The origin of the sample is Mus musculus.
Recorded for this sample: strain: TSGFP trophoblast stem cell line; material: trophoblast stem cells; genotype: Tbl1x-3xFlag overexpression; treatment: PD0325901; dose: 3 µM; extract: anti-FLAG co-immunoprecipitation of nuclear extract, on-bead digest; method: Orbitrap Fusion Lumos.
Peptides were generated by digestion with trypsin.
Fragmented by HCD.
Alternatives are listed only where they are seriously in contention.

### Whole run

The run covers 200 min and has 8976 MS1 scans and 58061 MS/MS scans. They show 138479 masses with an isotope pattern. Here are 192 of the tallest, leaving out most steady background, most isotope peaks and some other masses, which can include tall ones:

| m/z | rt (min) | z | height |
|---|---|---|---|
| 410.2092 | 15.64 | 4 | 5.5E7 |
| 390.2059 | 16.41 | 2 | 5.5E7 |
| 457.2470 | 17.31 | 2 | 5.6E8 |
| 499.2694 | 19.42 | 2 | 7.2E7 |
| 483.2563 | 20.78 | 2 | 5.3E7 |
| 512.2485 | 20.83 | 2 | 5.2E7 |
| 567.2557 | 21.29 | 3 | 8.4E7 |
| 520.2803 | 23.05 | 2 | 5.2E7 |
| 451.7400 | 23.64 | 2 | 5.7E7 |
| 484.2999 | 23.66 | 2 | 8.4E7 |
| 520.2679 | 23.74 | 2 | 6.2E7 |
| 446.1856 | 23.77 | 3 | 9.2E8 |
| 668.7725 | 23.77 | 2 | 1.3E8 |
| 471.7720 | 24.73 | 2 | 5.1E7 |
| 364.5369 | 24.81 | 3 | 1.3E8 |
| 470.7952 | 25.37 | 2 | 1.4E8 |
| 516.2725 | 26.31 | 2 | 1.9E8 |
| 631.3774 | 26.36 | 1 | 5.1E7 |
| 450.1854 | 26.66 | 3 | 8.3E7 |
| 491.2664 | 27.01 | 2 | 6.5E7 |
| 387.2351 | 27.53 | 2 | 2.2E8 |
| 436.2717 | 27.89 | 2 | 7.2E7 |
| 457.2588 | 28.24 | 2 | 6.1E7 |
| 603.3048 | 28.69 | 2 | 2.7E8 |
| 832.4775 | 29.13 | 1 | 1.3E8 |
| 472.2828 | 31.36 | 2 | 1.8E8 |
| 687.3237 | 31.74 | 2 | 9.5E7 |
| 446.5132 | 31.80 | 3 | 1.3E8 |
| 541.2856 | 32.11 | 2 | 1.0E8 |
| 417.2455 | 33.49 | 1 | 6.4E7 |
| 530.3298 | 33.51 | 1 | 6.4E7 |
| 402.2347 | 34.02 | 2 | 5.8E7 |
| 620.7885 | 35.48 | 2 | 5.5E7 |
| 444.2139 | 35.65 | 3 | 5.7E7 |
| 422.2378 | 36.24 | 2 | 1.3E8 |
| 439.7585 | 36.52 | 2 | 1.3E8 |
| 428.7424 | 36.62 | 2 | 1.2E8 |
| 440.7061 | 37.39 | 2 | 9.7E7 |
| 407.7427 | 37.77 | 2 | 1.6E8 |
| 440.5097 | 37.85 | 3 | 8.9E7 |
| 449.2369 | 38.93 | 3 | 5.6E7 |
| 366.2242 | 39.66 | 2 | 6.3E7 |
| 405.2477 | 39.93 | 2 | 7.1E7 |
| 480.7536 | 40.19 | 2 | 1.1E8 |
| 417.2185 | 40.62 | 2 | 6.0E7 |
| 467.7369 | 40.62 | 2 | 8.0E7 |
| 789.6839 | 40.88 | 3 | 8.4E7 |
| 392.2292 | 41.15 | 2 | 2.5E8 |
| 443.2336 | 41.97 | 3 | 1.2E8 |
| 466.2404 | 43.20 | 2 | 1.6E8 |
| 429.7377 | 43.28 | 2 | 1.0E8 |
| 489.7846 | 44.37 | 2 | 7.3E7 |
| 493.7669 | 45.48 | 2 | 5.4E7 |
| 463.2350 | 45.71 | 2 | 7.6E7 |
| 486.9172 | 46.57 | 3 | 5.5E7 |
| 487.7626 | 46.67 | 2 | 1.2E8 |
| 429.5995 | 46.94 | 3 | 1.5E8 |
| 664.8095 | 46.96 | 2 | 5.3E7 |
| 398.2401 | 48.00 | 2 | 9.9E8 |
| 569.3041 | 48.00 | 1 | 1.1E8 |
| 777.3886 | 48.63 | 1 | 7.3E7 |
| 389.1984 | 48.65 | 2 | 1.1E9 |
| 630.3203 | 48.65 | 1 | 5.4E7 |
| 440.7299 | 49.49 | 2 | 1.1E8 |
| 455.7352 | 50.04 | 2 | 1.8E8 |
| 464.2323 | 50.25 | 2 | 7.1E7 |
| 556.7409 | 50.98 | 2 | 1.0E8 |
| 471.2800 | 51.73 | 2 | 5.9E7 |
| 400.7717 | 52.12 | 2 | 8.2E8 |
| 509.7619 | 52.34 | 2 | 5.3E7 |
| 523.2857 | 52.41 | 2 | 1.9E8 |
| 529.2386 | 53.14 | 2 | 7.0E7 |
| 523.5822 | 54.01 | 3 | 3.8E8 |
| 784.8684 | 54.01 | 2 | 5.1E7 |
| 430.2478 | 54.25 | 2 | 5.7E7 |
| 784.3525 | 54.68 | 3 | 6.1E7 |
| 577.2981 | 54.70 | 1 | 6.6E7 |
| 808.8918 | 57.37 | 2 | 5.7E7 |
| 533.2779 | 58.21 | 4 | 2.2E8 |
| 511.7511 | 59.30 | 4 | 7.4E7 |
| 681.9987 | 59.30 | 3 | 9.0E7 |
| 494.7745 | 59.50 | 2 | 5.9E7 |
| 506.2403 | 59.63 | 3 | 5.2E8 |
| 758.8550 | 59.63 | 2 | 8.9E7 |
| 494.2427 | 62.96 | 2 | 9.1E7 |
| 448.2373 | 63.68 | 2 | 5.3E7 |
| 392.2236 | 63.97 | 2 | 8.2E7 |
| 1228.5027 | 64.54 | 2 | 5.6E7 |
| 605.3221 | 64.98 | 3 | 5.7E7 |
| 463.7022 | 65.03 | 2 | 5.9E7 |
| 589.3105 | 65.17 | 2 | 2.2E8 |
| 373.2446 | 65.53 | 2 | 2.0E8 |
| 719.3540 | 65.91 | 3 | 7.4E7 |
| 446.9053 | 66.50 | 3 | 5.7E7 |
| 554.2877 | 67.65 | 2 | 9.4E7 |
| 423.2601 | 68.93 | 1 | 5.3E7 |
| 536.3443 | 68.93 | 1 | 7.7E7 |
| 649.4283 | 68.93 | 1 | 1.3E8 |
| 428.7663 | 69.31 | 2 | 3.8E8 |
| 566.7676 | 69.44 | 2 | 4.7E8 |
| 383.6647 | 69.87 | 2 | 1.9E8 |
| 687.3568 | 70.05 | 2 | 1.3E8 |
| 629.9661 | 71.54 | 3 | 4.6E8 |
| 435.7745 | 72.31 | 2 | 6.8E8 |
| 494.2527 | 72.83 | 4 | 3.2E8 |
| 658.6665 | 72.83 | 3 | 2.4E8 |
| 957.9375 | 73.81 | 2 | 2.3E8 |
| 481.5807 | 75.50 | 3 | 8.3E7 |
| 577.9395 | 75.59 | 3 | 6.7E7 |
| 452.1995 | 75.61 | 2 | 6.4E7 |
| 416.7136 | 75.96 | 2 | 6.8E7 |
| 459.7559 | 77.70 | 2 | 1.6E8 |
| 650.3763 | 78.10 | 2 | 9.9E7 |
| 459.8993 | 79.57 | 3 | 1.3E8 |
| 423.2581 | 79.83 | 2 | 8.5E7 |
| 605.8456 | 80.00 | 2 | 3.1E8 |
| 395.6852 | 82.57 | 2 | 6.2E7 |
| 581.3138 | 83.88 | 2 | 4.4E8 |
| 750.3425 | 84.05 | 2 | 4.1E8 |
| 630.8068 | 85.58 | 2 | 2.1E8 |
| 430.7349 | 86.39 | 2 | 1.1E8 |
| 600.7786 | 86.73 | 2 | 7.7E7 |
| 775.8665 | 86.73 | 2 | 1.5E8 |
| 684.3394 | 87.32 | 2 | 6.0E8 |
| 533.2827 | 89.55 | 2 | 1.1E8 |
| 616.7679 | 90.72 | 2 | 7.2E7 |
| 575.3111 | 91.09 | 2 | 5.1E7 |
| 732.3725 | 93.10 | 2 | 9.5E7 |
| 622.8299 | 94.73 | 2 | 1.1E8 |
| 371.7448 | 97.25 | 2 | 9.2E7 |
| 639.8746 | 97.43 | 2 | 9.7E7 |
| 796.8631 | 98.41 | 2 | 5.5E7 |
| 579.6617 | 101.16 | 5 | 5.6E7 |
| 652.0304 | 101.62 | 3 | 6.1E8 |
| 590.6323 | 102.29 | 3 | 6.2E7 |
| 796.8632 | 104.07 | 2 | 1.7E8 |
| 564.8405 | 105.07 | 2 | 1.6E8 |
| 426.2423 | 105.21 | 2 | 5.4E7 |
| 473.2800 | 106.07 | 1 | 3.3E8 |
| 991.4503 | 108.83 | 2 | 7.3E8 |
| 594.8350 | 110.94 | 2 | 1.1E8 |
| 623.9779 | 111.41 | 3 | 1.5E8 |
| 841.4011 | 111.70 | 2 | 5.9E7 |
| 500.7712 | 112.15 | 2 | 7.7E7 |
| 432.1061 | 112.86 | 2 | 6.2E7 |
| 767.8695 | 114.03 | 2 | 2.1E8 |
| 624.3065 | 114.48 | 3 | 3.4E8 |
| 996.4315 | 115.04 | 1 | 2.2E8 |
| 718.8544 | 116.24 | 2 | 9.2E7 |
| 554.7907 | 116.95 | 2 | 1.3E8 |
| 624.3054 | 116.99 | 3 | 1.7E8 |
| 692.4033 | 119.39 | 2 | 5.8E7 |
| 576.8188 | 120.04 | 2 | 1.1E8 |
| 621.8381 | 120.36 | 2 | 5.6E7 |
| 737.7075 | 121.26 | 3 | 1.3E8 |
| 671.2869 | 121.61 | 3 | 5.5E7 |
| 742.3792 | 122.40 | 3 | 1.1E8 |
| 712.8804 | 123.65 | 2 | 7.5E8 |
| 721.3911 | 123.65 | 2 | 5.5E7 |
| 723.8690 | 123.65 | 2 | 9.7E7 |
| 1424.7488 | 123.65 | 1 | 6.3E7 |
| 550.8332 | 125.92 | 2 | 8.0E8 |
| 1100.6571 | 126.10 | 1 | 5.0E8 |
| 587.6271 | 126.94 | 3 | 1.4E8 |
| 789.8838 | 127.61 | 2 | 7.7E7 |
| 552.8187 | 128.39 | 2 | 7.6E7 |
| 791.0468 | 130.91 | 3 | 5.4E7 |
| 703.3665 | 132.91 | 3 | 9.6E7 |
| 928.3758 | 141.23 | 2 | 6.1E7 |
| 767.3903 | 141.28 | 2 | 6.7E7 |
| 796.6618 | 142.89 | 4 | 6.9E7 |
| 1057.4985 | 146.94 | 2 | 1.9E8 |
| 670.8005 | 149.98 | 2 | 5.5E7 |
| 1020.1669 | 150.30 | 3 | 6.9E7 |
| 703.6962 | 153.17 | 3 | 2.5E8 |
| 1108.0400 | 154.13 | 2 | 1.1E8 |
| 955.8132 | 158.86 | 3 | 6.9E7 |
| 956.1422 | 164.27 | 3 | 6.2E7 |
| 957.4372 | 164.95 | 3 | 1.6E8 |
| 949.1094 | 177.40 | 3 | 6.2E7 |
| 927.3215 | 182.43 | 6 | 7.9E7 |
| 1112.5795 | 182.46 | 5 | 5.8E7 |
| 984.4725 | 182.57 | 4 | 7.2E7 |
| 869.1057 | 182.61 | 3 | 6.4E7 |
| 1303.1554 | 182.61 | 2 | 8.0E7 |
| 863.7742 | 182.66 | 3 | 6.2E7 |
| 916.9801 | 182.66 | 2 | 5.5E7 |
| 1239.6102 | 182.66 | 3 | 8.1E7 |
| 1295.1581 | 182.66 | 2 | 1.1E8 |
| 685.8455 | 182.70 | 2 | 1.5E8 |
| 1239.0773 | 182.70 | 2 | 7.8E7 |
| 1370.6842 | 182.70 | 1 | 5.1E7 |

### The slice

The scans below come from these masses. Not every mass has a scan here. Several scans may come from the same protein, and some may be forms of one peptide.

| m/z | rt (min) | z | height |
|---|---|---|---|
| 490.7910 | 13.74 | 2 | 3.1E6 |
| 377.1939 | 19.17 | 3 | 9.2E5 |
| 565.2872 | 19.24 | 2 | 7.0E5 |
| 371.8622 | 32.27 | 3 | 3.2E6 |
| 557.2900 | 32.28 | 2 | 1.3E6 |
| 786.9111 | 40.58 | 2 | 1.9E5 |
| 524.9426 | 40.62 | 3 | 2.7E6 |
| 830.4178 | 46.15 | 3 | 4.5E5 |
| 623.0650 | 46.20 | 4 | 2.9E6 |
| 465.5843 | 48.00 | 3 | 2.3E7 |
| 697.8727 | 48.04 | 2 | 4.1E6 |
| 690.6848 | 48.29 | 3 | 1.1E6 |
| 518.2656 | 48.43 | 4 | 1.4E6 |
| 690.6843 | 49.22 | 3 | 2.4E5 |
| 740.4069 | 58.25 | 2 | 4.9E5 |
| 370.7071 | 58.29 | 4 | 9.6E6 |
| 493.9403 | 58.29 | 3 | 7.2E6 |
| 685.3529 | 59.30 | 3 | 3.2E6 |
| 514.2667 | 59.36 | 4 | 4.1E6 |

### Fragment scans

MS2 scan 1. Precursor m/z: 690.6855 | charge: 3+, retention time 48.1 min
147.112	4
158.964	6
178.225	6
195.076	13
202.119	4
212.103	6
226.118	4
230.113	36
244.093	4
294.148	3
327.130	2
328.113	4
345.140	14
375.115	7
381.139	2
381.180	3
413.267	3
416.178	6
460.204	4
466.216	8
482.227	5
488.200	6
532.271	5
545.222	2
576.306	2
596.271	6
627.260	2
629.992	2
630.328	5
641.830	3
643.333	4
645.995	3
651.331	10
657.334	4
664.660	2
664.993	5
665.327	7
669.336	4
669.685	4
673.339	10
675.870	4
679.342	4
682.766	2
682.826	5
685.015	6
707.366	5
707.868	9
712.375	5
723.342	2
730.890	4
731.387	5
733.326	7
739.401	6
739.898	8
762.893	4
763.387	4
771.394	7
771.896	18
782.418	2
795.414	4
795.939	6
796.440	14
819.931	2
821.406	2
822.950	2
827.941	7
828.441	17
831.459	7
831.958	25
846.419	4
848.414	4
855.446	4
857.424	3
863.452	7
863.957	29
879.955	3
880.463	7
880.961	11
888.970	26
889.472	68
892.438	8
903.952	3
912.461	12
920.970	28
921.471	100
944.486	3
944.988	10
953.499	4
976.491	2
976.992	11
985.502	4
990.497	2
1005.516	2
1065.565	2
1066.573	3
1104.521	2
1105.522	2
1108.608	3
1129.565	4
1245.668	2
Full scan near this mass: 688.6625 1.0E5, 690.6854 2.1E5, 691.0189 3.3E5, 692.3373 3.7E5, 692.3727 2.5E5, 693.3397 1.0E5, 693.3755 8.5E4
Fragment ions:
mz,ion
147.11,y1
294.15,y2
381.18,y3
482.23,y4
596.27,y5
733.33,y6
846.42,y7
1129.57,y10
643.33,y11^2
707.37,y12^2
771.39,y13^2
827.94,y14^2
863.45,y15^2
920.97,y16^2
230.11,b2
345.14,b3
416.18,b4
532.27,y5-CH4SO
782.42,y7-CH4SO
1065.57,y10-CH4SO
739.40,y13-CH4SO^2
795.94,y14-CH4SO^2
831.46,y15-CH4SO^2
888.97,y16-CH4SO^2
912.46,y16-NH3^2
976.49,y17-NH3^2
212.10,b2-H2O
327.13,b3-H2O
328.11,b3-NH3
879.96,b16-H2O^2
202.12,a2
685.02,precursor-NH3^3
739.90,y13-CH4SO^2+i
Assignment: TQDALQQRPSVLHNTSM(ox)K
How sure: secure
From: Nuclear receptor corepressor 2 (Ncor2, Q9WU42)

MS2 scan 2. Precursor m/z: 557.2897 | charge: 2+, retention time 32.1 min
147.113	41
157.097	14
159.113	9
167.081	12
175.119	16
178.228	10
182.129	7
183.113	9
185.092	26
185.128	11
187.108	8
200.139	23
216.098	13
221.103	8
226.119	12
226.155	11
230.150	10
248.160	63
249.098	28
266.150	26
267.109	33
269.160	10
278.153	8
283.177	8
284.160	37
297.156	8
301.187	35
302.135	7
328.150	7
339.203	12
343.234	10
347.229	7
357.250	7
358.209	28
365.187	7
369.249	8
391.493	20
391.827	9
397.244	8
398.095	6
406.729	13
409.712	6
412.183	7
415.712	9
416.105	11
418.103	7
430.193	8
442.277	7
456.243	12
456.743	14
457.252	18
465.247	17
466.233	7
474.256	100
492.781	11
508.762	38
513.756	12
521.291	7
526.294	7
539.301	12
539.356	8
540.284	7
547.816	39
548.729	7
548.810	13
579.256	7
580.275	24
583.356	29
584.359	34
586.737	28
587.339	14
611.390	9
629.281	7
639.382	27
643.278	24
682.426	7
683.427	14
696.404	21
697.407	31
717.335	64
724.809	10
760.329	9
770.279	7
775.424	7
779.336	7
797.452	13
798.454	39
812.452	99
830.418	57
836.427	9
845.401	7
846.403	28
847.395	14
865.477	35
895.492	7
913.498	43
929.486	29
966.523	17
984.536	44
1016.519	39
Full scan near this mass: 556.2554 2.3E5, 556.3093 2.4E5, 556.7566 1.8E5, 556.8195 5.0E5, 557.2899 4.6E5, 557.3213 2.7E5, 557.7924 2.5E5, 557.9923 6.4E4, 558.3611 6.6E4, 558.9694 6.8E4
Fragment ions:
mz,ion
147.11,y1
278.15,y2
365.19,y3
466.23,y4
580.28,y5
717.34,y6
830.42,y7
415.71,y7^2
929.49,y8
465.25,y8^2
1016.52,y9
508.76,y9^2
185.09,b2
284.16,b3
397.24,b4
836.43,b8
456.24,y8-H2O^2
167.08,b2-H2O
266.15,b3-H2O
409.71,b8-H2O^2
157.10,a2
369.25,a4
Assignment: PSVLHNTSMK
How sure: secure
From: Nuclear receptor corepressor 2 (Ncor2, Q9WU42)

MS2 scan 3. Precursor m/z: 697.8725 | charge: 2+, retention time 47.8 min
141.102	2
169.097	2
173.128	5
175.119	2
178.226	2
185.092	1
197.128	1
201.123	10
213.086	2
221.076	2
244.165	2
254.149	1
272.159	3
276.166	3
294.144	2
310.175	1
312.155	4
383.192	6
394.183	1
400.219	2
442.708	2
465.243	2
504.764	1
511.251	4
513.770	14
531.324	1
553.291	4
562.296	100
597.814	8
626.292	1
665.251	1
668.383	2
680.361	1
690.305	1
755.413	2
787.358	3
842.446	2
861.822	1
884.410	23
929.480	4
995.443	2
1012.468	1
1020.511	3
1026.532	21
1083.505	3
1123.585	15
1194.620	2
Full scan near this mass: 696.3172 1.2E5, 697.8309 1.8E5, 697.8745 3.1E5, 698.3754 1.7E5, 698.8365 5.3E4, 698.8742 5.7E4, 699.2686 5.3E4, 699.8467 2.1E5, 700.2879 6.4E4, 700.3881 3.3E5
Fragment ions:
mz,ion
175.12,y1
531.32,y5
668.38,y6
755.41,y7
842.45,y8
929.48,y9
465.24,y9^2
1026.53,y10
513.77,y10^2
1123.59,y11
562.30,y11^2
1194.62,y12
597.81,y12^2
201.12,b2
272.16,b3
504.76,y10-H2O^2
254.15,b3-H2O
173.13,a2
244.17,a3
141.10,internal AP-CO
169.10,internal AP
185.09,internal PS
Assignment: SLAPPSSSHTAIAR
How sure: secure
From: Nuclear receptor corepressor 2 (Ncor2, Q9WU42)
Probable second peptide in the scan: DPVAQPPPSDDTR, 2+, precursor 697.83. Ions: b2 213.09, y2 276.17, b3 312.16, b4 383.19, b5 511.25, y6 690.31, y7 787.36, y8 884.41, y9 1012.47, y10 1083.51

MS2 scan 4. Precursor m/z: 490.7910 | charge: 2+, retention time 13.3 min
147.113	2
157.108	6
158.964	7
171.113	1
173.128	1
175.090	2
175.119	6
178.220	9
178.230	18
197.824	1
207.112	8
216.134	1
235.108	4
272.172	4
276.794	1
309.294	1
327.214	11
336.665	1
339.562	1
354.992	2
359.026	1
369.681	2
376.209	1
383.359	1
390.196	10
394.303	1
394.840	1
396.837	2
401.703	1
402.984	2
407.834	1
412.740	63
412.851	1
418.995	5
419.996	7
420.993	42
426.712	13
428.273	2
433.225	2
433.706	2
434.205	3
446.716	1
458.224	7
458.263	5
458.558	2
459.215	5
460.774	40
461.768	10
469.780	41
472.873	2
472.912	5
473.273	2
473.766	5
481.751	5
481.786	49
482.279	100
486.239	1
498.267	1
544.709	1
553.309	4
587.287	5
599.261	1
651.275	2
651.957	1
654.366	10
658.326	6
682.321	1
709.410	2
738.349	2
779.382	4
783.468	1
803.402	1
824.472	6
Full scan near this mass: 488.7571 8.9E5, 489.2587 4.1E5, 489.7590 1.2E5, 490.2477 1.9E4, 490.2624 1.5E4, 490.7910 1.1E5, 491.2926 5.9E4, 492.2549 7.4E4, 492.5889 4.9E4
Fragment ions:
mz,ion
175.12,y1
272.17,y2
428.27,y3
654.37,y5
171.11,b2
327.21,b3
553.31,b5
709.41,b6
157.11,y1-H2O
481.79,precursor-H2O^2
482.28,precursor-NH3^2
Assignment: VARPERPR
How sure: probable
From: Nuclear receptor corepressor 2 (Ncor2, Q9WU42)

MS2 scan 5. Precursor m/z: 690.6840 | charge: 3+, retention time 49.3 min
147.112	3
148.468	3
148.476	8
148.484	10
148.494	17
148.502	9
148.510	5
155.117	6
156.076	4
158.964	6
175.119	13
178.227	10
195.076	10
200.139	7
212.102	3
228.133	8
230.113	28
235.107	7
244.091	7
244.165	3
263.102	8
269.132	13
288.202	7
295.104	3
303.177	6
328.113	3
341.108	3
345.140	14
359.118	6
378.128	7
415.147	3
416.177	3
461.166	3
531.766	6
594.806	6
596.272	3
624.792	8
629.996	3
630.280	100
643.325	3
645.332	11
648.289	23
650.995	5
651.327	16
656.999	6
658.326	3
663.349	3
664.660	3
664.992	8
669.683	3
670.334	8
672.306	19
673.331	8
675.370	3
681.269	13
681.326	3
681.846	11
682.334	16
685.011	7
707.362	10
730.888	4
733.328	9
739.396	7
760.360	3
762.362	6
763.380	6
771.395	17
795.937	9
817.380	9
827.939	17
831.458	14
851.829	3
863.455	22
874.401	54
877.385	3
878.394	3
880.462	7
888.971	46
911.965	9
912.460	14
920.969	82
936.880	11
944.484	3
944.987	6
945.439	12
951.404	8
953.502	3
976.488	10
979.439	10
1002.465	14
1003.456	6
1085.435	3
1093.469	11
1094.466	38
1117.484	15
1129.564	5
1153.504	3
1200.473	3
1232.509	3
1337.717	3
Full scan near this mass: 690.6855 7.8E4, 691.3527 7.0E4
The same precursor as scan 1. Shared peaks include scan 1's y5, y6, y10, y12^2, y13^2, y14^2, y15^2 and y16^2.
Fragment ions:
mz,ion
147.11,y1
596.27,y5
733.33,y6
1129.56,y10
707.36,y12^2
771.40,y13^2
827.94,y14^2
863.46,y15^2
920.97,y16^2
657.00,y17^3
230.11,b2
345.14,b3
416.18,b4
1337.72,b12
675.37,y12-CH4SO^2
739.40,y13-CH4SO^2
795.94,y14-CH4SO^2
831.46,y15-CH4SO^2
888.97,y16-CH4SO^2
911.97,y16-H2O^2
912.46,y16-NH3^2
976.49,y17-NH3^2
212.10,b2-H2O
328.11,b3-NH3
685.01,precursor-NH3^3
Assignment: TQDALQQRPSVLHNTSM(ox)K
How sure: secure
From: Nuclear receptor corepressor 2 (Ncor2, Q9WU42)

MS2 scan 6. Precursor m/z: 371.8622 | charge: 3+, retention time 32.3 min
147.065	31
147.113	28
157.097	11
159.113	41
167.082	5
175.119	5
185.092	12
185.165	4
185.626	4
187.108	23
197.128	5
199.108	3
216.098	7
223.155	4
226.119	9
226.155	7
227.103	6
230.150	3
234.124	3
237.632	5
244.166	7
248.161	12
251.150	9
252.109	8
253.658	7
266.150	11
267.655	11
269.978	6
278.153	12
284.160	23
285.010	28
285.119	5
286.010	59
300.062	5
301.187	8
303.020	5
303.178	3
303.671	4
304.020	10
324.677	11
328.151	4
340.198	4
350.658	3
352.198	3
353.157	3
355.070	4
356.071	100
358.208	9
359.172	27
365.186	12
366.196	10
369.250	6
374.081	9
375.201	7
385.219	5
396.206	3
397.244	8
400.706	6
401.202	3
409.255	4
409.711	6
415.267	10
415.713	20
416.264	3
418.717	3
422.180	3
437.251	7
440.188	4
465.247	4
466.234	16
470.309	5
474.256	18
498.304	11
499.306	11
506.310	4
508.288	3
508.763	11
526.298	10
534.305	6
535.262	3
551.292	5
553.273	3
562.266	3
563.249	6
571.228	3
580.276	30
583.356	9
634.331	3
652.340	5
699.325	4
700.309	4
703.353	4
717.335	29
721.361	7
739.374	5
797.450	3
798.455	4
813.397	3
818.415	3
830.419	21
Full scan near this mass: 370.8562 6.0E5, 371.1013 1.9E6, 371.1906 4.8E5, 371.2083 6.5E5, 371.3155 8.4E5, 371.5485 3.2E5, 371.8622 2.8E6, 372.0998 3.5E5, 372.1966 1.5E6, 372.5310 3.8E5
The same neutral mass as scan 2, in a different charge state and at about the same time. The peaks in common include that scan's y3, y4, y5, y6, y7, y7^2, y8^2 and y9^2.
Fragment ions:
mz,ion
147.11,y1
278.15,y2
365.19,y3
466.23,y4
580.28,y5
717.34,y6
359.17,y6^2
830.42,y7
415.71,y7^2
465.25,y8^2
508.76,y9^2
185.09,b2
284.16,b3
397.24,b4
534.31,b5
267.66,b5^2
324.68,b6^2
375.20,b7^2
418.72,b8^2
562.27,y5-H2O
563.25,y5-NH3
699.33,y6-H2O
700.31,y6-NH3
350.66,y6-NH3^2
813.40,y7-NH3
167.08,b2-H2O
266.15,b3-H2O
366.20,b7-H2O^2
818.42,b8-H2O
409.71,b8-H2O^2
157.10,a2
369.25,a4
506.31,a5
353.16,internal HNT
437.25,internal SVLH
440.19,internal HNTS
Assignment: PSVLHNTSMK
How sure: secure
From: Nuclear receptor corepressor 2 (Ncor2, Q9WU42)

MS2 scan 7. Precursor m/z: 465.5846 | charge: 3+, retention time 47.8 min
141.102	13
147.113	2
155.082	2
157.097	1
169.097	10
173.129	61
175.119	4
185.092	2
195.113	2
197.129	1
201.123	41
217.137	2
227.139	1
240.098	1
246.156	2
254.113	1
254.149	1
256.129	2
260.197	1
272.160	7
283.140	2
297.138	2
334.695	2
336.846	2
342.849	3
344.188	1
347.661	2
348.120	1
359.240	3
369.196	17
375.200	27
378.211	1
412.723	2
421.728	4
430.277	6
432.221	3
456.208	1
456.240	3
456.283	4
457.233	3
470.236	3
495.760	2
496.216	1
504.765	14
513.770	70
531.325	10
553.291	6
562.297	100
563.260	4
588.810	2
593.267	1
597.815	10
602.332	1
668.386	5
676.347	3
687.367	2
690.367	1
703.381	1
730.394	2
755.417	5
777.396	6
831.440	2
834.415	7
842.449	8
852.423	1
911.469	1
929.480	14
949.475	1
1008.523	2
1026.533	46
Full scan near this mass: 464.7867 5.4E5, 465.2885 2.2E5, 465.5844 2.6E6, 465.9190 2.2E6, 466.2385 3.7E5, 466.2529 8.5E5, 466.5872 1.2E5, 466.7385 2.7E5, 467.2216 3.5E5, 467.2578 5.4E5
Same neutral mass as scan 3, at another charge and at about the same time. Shared peaks include scan 3's y6, y7, y8, y9, y10, y10^2, y11^2 and y12^2.
Fragment ions:
mz,ion
175.12,y1
246.16,y2
359.24,y3
430.28,y4
531.33,y5
668.39,y6
334.70,y6^2
755.42,y7
378.21,y7^2
842.45,y8
421.73,y8^2
929.48,y9
1026.53,y10
513.77,y10^2
562.30,y11^2
375.20,y11^3
597.82,y12^2
201.12,b2
272.16,b3
412.72,y8-H2O^2
911.47,y9-H2O
456.24,y9-H2O^2
1008.52,y10-H2O
504.77,y10-H2O^2
588.81,y12-H2O^2
254.15,b3-H2O
173.13,a2
141.10,internal AP-CO
157.10,internal PS-CO
169.10,internal AP
185.09,internal PS
195.11,internal PP
456.21,internal PPSSS
496.22,internal PSSSH
593.27,internal PPSSSH
Assignment: SLAPPSSSHTAIAR
How sure: secure
From: Nuclear receptor corepressor 2 (Ncor2, Q9WU42)

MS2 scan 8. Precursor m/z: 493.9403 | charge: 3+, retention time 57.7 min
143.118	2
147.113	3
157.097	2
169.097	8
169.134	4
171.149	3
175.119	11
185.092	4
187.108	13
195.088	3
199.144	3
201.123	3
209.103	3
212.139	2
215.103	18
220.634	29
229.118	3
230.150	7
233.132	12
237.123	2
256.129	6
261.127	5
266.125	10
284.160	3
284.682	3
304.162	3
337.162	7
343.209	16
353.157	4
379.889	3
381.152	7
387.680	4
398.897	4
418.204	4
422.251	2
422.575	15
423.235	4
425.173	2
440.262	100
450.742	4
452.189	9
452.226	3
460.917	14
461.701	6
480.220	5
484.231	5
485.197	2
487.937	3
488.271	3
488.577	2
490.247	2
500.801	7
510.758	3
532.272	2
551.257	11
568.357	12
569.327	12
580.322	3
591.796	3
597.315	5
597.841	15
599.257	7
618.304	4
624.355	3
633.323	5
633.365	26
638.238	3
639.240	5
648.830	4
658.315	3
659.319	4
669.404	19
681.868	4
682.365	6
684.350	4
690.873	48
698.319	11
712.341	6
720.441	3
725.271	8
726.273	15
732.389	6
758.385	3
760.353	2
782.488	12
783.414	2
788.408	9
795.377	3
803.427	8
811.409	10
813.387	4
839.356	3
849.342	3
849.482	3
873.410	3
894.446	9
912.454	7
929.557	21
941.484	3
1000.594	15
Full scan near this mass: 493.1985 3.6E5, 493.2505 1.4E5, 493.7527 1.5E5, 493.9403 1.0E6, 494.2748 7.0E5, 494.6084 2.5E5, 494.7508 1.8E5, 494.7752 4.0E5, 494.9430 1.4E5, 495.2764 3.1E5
Fragment ions:
mz,ion
175.12,y1
343.21,y3
440.26,y4
220.63,y4^2
568.36,y5
284.68,y5^2
669.40,y6
782.49,y7
929.56,y8
1000.59,y9
500.80,y9^2
569.33,y10^2
597.84,y11^2
398.90,y11^3
633.37,y12^2
422.58,y12^3
690.87,y13^2
460.92,y13^3
215.10,b2
480.22,b5
551.26,b6
698.32,b7
811.41,b8
912.45,b9
422.25,y4-H2O
423.24,y4-NH3
624.36,y12-H2O^2
681.87,y13-H2O^2
682.37,y13-NH3^2
894.45,b9-H2O
187.11,a2
452.23,a5
783.41,a8
487.94,precursor-H2O^3
169.10,internal PA
195.09,internal GH
209.10,internal HA
212.14,internal TK-H2O
230.15,internal TK
266.13,internal AGH
337.16,internal AGHA
381.15,internal DAGH
488.27,precursor-H2O^3+i
Assignment: VDAGHAFLTKPPAR
How sure: secure
From: Nuclear receptor corepressor 2 (Ncor2, Q9WU42)

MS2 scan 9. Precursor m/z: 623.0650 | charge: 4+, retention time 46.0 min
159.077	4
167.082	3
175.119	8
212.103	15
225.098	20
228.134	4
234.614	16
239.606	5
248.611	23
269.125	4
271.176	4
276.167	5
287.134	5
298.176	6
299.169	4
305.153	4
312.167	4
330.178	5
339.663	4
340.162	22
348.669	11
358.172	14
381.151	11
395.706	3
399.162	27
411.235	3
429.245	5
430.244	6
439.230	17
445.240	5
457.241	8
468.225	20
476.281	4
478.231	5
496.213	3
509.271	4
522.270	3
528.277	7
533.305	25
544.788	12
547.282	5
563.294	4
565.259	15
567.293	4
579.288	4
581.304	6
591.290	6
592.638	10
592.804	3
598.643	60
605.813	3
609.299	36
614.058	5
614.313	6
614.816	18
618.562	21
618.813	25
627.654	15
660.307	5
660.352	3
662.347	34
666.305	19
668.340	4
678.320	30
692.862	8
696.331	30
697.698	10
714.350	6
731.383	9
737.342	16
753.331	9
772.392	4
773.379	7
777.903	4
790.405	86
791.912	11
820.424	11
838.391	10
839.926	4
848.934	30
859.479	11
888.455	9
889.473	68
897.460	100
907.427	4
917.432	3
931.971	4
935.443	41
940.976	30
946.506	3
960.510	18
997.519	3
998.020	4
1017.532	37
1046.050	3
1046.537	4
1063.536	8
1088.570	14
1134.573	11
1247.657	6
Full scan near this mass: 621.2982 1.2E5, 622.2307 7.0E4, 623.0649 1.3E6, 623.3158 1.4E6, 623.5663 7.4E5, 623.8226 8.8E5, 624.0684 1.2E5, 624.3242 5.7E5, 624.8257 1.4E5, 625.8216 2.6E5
Fragment ions:
mz,ion
175.12,y1
565.26,y5
666.31,y6
737.34,y7
838.39,y8
935.44,y9
468.23,y9^2
1063.54,y10
1134.57,y11
1247.66,y12
692.86,y13^2
791.91,y15^2
528.28,y15^3
820.42,y16^2
547.28,y16^3
848.93,y17^2
897.46,y18^2
598.64,y18^3
940.98,y19^2
627.65,y19^3
997.52,y20^2
1046.05,y21^2
697.70,y21^3
225.10,b2
399.16,b4
496.21,b5
248.61,b5^2
609.30,b6
305.15,b6^2
696.33,b7
348.67,b7^2
907.43,b10
777.90,b16^2
287.13,y2-NH3
917.43,y9-H2O
839.93,y17-H2O^2
888.46,y18-H2O^2
931.97,y19-H2O^2
381.15,b4-H2O
239.61,b5-H2O^2
591.29,b6-H2O
678.32,b7-H2O
339.66,b7-H2O^2
581.30,a6
668.34,a7
618.56,precursor-H2O^4
618.81,precursor-NH3^4
212.10,internal PGG
298.18,internal SPL
509.27,internal PLSPGG
998.02,y20^2+i
Assignment: HSSSPLSPGGPTHLAKPTATSSSER
How sure: secure
From: Nuclear receptor corepressor 2 (Ncor2, Q9WU42)

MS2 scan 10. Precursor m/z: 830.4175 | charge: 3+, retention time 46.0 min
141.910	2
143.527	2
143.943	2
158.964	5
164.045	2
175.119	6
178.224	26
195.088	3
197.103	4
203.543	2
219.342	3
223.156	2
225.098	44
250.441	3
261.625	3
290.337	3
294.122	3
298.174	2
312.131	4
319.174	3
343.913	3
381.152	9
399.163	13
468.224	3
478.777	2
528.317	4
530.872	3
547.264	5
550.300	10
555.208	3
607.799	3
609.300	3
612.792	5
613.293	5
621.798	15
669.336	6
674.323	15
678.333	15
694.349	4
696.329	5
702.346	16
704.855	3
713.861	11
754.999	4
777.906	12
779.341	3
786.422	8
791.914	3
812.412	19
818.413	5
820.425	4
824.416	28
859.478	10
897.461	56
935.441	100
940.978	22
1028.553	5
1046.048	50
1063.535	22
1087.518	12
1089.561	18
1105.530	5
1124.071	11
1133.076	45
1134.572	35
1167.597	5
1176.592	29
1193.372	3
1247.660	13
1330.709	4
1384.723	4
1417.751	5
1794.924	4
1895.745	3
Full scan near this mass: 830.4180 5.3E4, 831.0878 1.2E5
The same neutral mass as scan 9, at another charge and at about the same time. Shared peaks include scan 9's y10, y11, y12, y15^2, y16^2, y18^2, y19^2 and y21^2.
Fragment ions:
mz,ion
175.12,y1
935.44,y9
468.22,y9^2
1063.54,y10
1134.57,y11
1247.66,y12
1384.72,y13
791.91,y15^2
820.43,y16^2
897.46,y18^2
940.98,y19^2
1046.05,y21^2
1089.56,y22^2
1133.08,y23^2
1176.59,y24^2
225.10,b2
312.13,b3
399.16,b4
609.30,b6
696.33,b7
1105.53,b12
621.80,b13^2
678.33,b14^2
713.86,b15^2
777.91,b16^2
1124.07,y23-H2O^2
1167.60,y24-H2O^2
294.12,b3-H2O
381.15,b4-H2O
1087.52,b12-H2O
612.79,b13-H2O^2
669.34,b14-H2O^2
704.86,b15-H2O^2
197.10,a2
824.42,precursor-H2O^3
298.17,internal SPL
547.26,internal PGGPTH
613.29,b13-H2O^2+i
Assignment: HSSSPLSPGGPTHLAKPTATSSSER
How sure: secure
From: Nuclear receptor corepressor 2 (Ncor2, Q9WU42)

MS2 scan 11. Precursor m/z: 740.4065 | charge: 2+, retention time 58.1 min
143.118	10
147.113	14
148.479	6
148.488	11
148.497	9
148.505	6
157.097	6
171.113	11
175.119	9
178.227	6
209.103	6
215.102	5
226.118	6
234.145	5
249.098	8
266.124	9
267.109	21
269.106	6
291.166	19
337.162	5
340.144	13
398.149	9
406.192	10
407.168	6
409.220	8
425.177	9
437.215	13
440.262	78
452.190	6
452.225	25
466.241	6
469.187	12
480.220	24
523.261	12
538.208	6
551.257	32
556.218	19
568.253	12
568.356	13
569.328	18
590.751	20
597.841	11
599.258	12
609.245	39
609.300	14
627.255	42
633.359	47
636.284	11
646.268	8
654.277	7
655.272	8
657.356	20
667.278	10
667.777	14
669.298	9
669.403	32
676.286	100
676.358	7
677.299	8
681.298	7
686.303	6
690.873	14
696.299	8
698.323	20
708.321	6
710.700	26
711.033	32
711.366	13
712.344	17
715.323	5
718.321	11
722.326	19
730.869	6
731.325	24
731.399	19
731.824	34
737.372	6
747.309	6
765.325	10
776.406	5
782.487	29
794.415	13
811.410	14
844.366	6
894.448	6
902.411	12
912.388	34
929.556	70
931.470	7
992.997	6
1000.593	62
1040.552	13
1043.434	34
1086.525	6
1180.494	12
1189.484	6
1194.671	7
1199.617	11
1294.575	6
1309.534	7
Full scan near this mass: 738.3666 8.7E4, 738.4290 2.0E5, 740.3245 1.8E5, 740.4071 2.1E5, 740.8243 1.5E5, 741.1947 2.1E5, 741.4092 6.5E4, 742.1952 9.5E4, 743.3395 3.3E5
The same neutral mass as scan 8, in a different charge state and at about the same time. Shared peaks include that scan's y6, y7, y8, y9, y10^2, y11^2, y12^2 and y13^2.
Fragment ions:
mz,ion
175.12,y1
440.26,y4
568.36,y5
669.40,y6
782.49,y7
929.56,y8
1000.59,y9
569.33,y10^2
1194.67,y11
597.84,y11^2
633.36,y12^2
690.87,y13^2
215.10,b2
480.22,b5
551.26,b6
698.32,b7
811.41,b8
1040.55,b10
894.45,b9-H2O
452.23,a5
523.26,a6
731.40,precursor-H2O^2
266.12,internal AGH
337.16,internal AGHA
Assignment: VDAGHAFLTKPPAR
How sure: secure
From: Nuclear receptor corepressor 2 (Ncor2, Q9WU42)

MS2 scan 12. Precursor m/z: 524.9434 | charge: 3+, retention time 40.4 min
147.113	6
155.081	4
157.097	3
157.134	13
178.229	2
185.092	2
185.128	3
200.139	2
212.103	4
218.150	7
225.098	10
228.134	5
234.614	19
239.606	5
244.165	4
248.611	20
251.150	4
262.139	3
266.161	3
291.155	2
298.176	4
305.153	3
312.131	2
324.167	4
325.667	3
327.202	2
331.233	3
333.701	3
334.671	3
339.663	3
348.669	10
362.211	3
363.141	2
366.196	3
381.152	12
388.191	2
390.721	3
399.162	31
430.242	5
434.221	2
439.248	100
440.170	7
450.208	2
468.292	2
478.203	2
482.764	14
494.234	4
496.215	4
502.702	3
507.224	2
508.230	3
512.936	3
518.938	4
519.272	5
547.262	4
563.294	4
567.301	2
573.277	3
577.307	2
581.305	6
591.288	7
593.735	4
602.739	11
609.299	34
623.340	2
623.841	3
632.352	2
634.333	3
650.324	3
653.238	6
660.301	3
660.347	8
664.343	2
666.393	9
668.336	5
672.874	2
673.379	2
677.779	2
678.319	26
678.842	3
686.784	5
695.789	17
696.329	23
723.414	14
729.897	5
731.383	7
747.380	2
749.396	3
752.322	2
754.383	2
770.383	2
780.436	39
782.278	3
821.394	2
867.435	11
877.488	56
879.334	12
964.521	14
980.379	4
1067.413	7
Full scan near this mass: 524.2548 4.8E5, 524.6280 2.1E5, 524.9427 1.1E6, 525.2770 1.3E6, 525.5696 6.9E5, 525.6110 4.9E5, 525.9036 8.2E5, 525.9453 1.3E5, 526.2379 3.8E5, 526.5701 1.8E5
Compared with scan 10, this peptide measures about 916.42 Da lighter. Shared peaks include that scan's b2, b3, b4, b6 and b7. Moved by the same mass, divided by the ion's charge: scan 10's y10 to 147.11 (y1 here), y11 to 218.15 (y2 here), y12 to 331.23 (y3 here), y13 to 468.29 (y4 here), y15^2 to 333.70 (y6^2 here).
Fragment ions:
mz,ion
147.11,y1
218.15,y2
331.23,y3
468.29,y4
666.39,y6
333.70,y6^2
723.41,y7
362.21,y7^2
780.44,y8
390.72,y8^2
877.49,y9
439.25,y9^2
964.52,y10
482.76,y10^2
225.10,b2
312.13,b3
399.16,b4
496.22,b5
248.61,b5^2
609.30,b6
305.15,b6^2
696.33,b7
348.67,b7^2
200.14,y2-H2O
430.24,y9-H2O^2
381.15,b4-H2O
478.20,b5-H2O
239.61,b5-H2O^2
591.29,b6-H2O
678.32,b7-H2O
339.66,b7-H2O^2
388.19,b8-H2O^2
581.31,a6
668.34,a7
518.94,precursor-H2O^3
519.27,precursor-NH3^3
155.08,internal PG
157.10,internal SP-CO
157.13,internal LA-CO
185.09,internal SP
185.13,internal LA
212.10,internal PGG
251.15,internal HL
298.18,internal SPL
547.26,internal PGGPTH
Assignment: HSSSPLSPGGPTHLAK
How sure: secure
From: Nuclear receptor corepressor 2 (Ncor2, Q9WU42)

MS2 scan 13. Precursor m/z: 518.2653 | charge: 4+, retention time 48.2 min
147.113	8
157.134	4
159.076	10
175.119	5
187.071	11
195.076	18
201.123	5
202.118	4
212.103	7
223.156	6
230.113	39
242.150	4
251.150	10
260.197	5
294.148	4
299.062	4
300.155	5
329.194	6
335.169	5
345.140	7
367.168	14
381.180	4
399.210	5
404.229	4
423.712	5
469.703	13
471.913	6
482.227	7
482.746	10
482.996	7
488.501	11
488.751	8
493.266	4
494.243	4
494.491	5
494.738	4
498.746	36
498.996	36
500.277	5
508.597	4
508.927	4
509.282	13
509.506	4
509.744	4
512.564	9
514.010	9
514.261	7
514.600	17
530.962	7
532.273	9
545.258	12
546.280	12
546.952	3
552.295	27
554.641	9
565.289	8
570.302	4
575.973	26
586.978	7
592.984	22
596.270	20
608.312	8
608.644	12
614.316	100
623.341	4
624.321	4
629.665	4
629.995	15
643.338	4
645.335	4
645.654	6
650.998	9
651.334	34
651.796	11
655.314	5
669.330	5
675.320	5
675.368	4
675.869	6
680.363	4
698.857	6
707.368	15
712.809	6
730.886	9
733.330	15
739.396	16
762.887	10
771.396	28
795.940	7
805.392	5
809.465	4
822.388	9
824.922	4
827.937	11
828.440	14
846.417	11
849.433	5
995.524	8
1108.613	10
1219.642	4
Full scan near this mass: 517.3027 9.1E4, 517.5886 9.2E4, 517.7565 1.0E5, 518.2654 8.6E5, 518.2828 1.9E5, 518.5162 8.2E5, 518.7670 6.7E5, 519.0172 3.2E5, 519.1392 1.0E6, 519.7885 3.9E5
Same neutral mass as scan 5, in a different charge state. The peaks in common include scan 5's b2, b3, y1, y5, y6, y12^2, y13^2 and y14^2.
Fragment ions:
mz,ion
147.11,y1
294.15,y2
381.18,y3
482.23,y4
596.27,y5
733.33,y6
367.17,y6^2
846.42,y7
423.71,y7^2
565.29,y10^2
643.34,y11^2
707.37,y12^2
471.91,y12^3
771.40,y13^2
514.60,y13^3
827.94,y14^2
552.30,y14^3
575.97,y15^3
614.32,y16^3
230.11,b2
345.14,b3
532.27,y5-CH4SO
669.33,y6-CH4SO
335.17,y6-CH4SO^2
675.37,y12-CH4SO^2
698.86,y12-NH3^2
739.40,y13-CH4SO^2
762.89,y13-NH3^2
795.94,y14-CH4SO^2
212.10,b2-H2O
202.12,a2
514.01,precursor-NH3^4
300.16,internal DAL
514.26,precursor-NH3^4+i
675.87,y12-CH4SO^2+i
828.44,y14^2+i
Assignment: TQDALQQRPSVLHNTSM(ox)K
How sure: secure
From: Nuclear receptor corepressor 2 (Ncor2, Q9WU42)

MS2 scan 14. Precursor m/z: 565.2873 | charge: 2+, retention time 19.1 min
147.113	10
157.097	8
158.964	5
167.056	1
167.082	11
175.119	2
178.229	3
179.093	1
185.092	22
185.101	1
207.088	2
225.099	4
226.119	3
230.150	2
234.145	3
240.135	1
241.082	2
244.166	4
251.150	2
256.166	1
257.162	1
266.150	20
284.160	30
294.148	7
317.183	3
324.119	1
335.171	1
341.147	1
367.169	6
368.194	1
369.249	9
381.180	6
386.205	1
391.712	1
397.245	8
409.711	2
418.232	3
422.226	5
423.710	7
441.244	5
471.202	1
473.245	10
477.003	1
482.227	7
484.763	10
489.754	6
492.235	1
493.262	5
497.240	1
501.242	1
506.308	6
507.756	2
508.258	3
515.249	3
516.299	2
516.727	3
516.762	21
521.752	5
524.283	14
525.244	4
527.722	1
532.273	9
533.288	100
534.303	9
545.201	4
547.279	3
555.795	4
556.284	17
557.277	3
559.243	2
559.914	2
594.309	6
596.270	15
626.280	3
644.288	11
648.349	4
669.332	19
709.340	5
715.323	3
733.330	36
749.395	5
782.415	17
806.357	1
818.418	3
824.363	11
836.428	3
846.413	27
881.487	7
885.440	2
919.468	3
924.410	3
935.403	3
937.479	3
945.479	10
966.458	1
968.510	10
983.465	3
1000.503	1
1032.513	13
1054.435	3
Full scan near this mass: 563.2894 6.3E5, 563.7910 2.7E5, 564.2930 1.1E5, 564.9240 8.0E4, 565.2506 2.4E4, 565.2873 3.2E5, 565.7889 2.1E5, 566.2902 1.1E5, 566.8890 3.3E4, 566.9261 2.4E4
Relative to scan 2, this peptide measures about 16.00 Da heavier. The peaks in common include that scan's b2, b3, b4, b8 and y1. Moved by the same mass: that scan's y2 to 294.15, y3 to 381.18, y4 to 482.23, y5 to 596.27, y6 to 733.33.
Fragment ions:
mz,ion
147.11,y1
294.15,y2
381.18,y3
482.23,y4
596.27,y5
733.33,y6
367.17,y6^2
846.41,y7
423.71,y7^2
945.48,y8
473.25,y8^2
1032.51,y9
516.76,y9^2
185.09,b2
284.16,b3
397.25,b4
534.30,b5
648.35,b6
749.40,b7
836.43,b8
983.47,b9
492.24,b9^2
230.15,y2-CH4SO
317.18,y3-CH4SO
418.23,y4-CH4SO
532.27,y5-CH4SO
669.33,y6-CH4SO
715.32,y6-H2O
335.17,y6-CH4SO^2
782.42,y7-CH4SO
391.71,y7-CH4SO^2
881.49,y8-CH4SO
441.24,y8-CH4SO^2
968.51,y9-CH4SO
484.76,y9-CH4SO^2
507.76,y9-H2O^2
167.08,b2-H2O
266.15,b3-H2O
818.42,b8-H2O
409.71,b8-H2O^2
919.47,b9-CH4SO
157.10,a2
256.17,a3
369.25,a4
506.31,a5
533.29,precursor-CH4SO^2
556.28,precursor-H2O^2
251.15,internal LH
Assignment: PSVLHNTSM(ox)K
How sure: secure
From: Nuclear receptor corepressor 2 (Ncor2, Q9WU42)

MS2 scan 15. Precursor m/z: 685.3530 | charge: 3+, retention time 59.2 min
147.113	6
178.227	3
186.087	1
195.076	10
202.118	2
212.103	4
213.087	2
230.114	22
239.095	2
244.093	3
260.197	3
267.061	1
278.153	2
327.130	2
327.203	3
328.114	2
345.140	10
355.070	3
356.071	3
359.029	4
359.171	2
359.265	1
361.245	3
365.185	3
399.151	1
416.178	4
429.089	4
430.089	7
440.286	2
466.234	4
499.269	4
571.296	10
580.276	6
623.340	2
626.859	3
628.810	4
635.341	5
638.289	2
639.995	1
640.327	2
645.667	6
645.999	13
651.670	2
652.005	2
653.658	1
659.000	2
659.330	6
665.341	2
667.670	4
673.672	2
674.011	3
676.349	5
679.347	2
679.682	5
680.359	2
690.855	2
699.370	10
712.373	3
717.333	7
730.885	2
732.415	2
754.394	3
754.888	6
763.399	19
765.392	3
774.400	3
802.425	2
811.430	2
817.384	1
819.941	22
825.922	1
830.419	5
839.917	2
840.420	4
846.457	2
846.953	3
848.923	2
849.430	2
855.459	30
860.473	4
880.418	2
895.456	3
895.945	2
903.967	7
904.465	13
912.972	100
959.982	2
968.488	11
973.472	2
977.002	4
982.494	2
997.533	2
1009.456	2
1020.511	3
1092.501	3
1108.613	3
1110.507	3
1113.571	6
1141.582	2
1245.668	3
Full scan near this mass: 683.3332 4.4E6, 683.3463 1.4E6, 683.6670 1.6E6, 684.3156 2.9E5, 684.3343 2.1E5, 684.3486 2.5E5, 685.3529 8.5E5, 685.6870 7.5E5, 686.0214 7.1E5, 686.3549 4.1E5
Relative to scan 5, this peptide measures about 15.99 Da lighter. Shared peaks include scan 5's b2, b3, b4 and y1. Shifted by that mass, divided by the ion's charge: scan 5's y5 to 580.28, y6 to 717.33, y10 to 1113.57, y12^2 to 699.37, y13^2 to 763.40.
Fragment ions:
mz,ion
147.11,y1
278.15,y2
365.19,y3
466.23,y4
580.28,y5
717.33,y6
359.17,y6^2
830.42,y7
1113.57,y10
635.34,y11^2
699.37,y12^2
763.40,y13^2
819.94,y14^2
855.46,y15^2
912.97,y16^2
977.00,y17^2
651.67,y17^3
230.11,b2
345.14,b3
416.18,b4
690.86,y12-NH3^2
754.39,y13-H2O^2
754.89,y13-NH3^2
811.43,y14-NH3^2
846.46,y15-H2O^2
846.95,y15-NH3^2
903.97,y16-H2O^2
904.47,y16-NH3^2
968.49,y17-NH3^2
212.10,b2-H2O
213.09,b2-NH3
327.13,b3-H2O
328.11,b3-NH3
399.15,b4-NH3
202.12,a2
679.35,precursor-H2O^3
679.68,precursor-NH3^3
244.09,internal QD
652.01,y17^3+i
Assignment: TQDALQQRPSVLHNTSMK
How sure: secure
From: Nuclear receptor corepressor 2 (Ncor2, Q9WU42)

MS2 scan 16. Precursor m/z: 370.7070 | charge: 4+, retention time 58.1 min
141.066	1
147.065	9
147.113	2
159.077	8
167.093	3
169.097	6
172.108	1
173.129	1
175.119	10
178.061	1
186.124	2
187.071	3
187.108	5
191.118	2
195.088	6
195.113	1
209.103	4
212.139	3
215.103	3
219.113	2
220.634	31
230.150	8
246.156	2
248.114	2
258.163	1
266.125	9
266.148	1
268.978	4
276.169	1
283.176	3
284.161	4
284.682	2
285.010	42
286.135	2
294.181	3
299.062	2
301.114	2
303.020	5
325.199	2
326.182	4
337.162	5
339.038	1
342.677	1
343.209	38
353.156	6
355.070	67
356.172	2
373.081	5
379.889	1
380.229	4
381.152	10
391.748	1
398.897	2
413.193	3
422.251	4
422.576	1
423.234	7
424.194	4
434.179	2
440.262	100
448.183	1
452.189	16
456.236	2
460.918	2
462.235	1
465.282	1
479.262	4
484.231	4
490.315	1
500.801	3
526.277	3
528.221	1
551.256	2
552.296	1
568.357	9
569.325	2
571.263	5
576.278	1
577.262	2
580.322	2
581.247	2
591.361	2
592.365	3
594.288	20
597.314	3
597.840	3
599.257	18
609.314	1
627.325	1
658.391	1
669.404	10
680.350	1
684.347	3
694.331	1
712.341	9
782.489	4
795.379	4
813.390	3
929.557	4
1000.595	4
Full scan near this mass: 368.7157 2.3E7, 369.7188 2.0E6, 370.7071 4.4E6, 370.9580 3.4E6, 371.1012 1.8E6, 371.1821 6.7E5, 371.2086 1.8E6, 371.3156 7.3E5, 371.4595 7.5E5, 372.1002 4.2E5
The same neutral mass as scan 8, at another charge and at about the same time. Shared peaks include that scan's y8, y9, y9^2, y10^2, y11^2, y11^3, y12^3 and y13^3.
Fragment ions:
mz,ion
175.12,y1
246.16,y2
343.21,y3
172.11,y3^2
440.26,y4
220.63,y4^2
568.36,y5
284.68,y5^2
669.40,y6
782.49,y7
391.75,y7^2
929.56,y8
465.28,y8^2
1000.60,y9
500.80,y9^2
569.33,y10^2
379.89,y10^3
597.84,y11^2
398.90,y11^3
422.58,y12^3
460.92,y13^3
215.10,b2
551.26,b6
325.20,y3-H2O
326.18,y3-NH3
422.25,y4-H2O
423.23,y4-NH3
276.17,y5-NH3^2
609.31,b12-NH3^2
187.11,a2
159.08,internal DA-CO
167.09,internal GH-CO
169.10,internal PA
187.07,internal DA
191.12,internal AF-CO
195.09,internal GH
195.11,internal PP
209.10,internal HA
212.14,internal TK-H2O
219.11,internal AF
230.15,internal TK
266.13,internal AGH
266.15,internal PPA
337.16,internal AGHA
356.17,internal HAF
381.15,internal DAGH
413.19,internal GHAF
Assignment: VDAGHAFLTKPPAR
How sure: secure
From: Nuclear receptor corepressor 2 (Ncor2, Q9WU42)

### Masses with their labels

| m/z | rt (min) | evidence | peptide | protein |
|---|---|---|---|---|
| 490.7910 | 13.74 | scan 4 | VARPERPR | Ncor2 |
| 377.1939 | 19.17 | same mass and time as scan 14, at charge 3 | PSVLHNTSM(ox)K | Ncor2 |
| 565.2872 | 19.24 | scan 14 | PSVLHNTSM(ox)K | Ncor2 |
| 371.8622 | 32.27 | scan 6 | PSVLHNTSMK | Ncor2 |
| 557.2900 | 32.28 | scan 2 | PSVLHNTSMK | Ncor2 |
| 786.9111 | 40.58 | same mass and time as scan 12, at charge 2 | HSSSPLSPGGPTHLAK | Ncor2 |
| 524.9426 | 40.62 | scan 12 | HSSSPLSPGGPTHLAK | Ncor2 |
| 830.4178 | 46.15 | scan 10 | HSSSPLSPGGPTHLAKPTATSSSER | Ncor2 |
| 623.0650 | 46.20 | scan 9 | HSSSPLSPGGPTHLAKPTATSSSER | Ncor2 |
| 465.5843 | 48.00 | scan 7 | SLAPPSSSHTAIAR | Ncor2 |
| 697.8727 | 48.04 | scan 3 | SLAPPSSSHTAIAR | Ncor2 |
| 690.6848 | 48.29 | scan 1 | TQDALQQRPSVLHNTSM(ox)K | Ncor2 |
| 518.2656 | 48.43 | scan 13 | TQDALQQRPSVLHNTSM(ox)K | Ncor2 |
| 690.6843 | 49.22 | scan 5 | TQDALQQRPSVLHNTSM(ox)K | Ncor2 |
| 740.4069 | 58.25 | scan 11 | VDAGHAFLTKPPAR | Ncor2 |
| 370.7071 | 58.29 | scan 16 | VDAGHAFLTKPPAR | Ncor2 |
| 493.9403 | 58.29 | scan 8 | VDAGHAFLTKPPAR | Ncor2 |
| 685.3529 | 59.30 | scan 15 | TQDALQQRPSVLHNTSMK | Ncor2 |
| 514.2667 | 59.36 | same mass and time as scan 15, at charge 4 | TQDALQQRPSVLHNTSMK | Ncor2 |

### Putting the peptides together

- Scans 1, 2, 3, 4, 5, 6, 7, 8, 9, 10, 11, 12, 13, 14, 15 and 16: 7 peptides of Nuclear receptor corepressor 2 (Ncor2, Q9WU42). These scans cover residues 1743-1767, 1822-1839, 1903-1924 and 1938-1951 of its 2472 residues.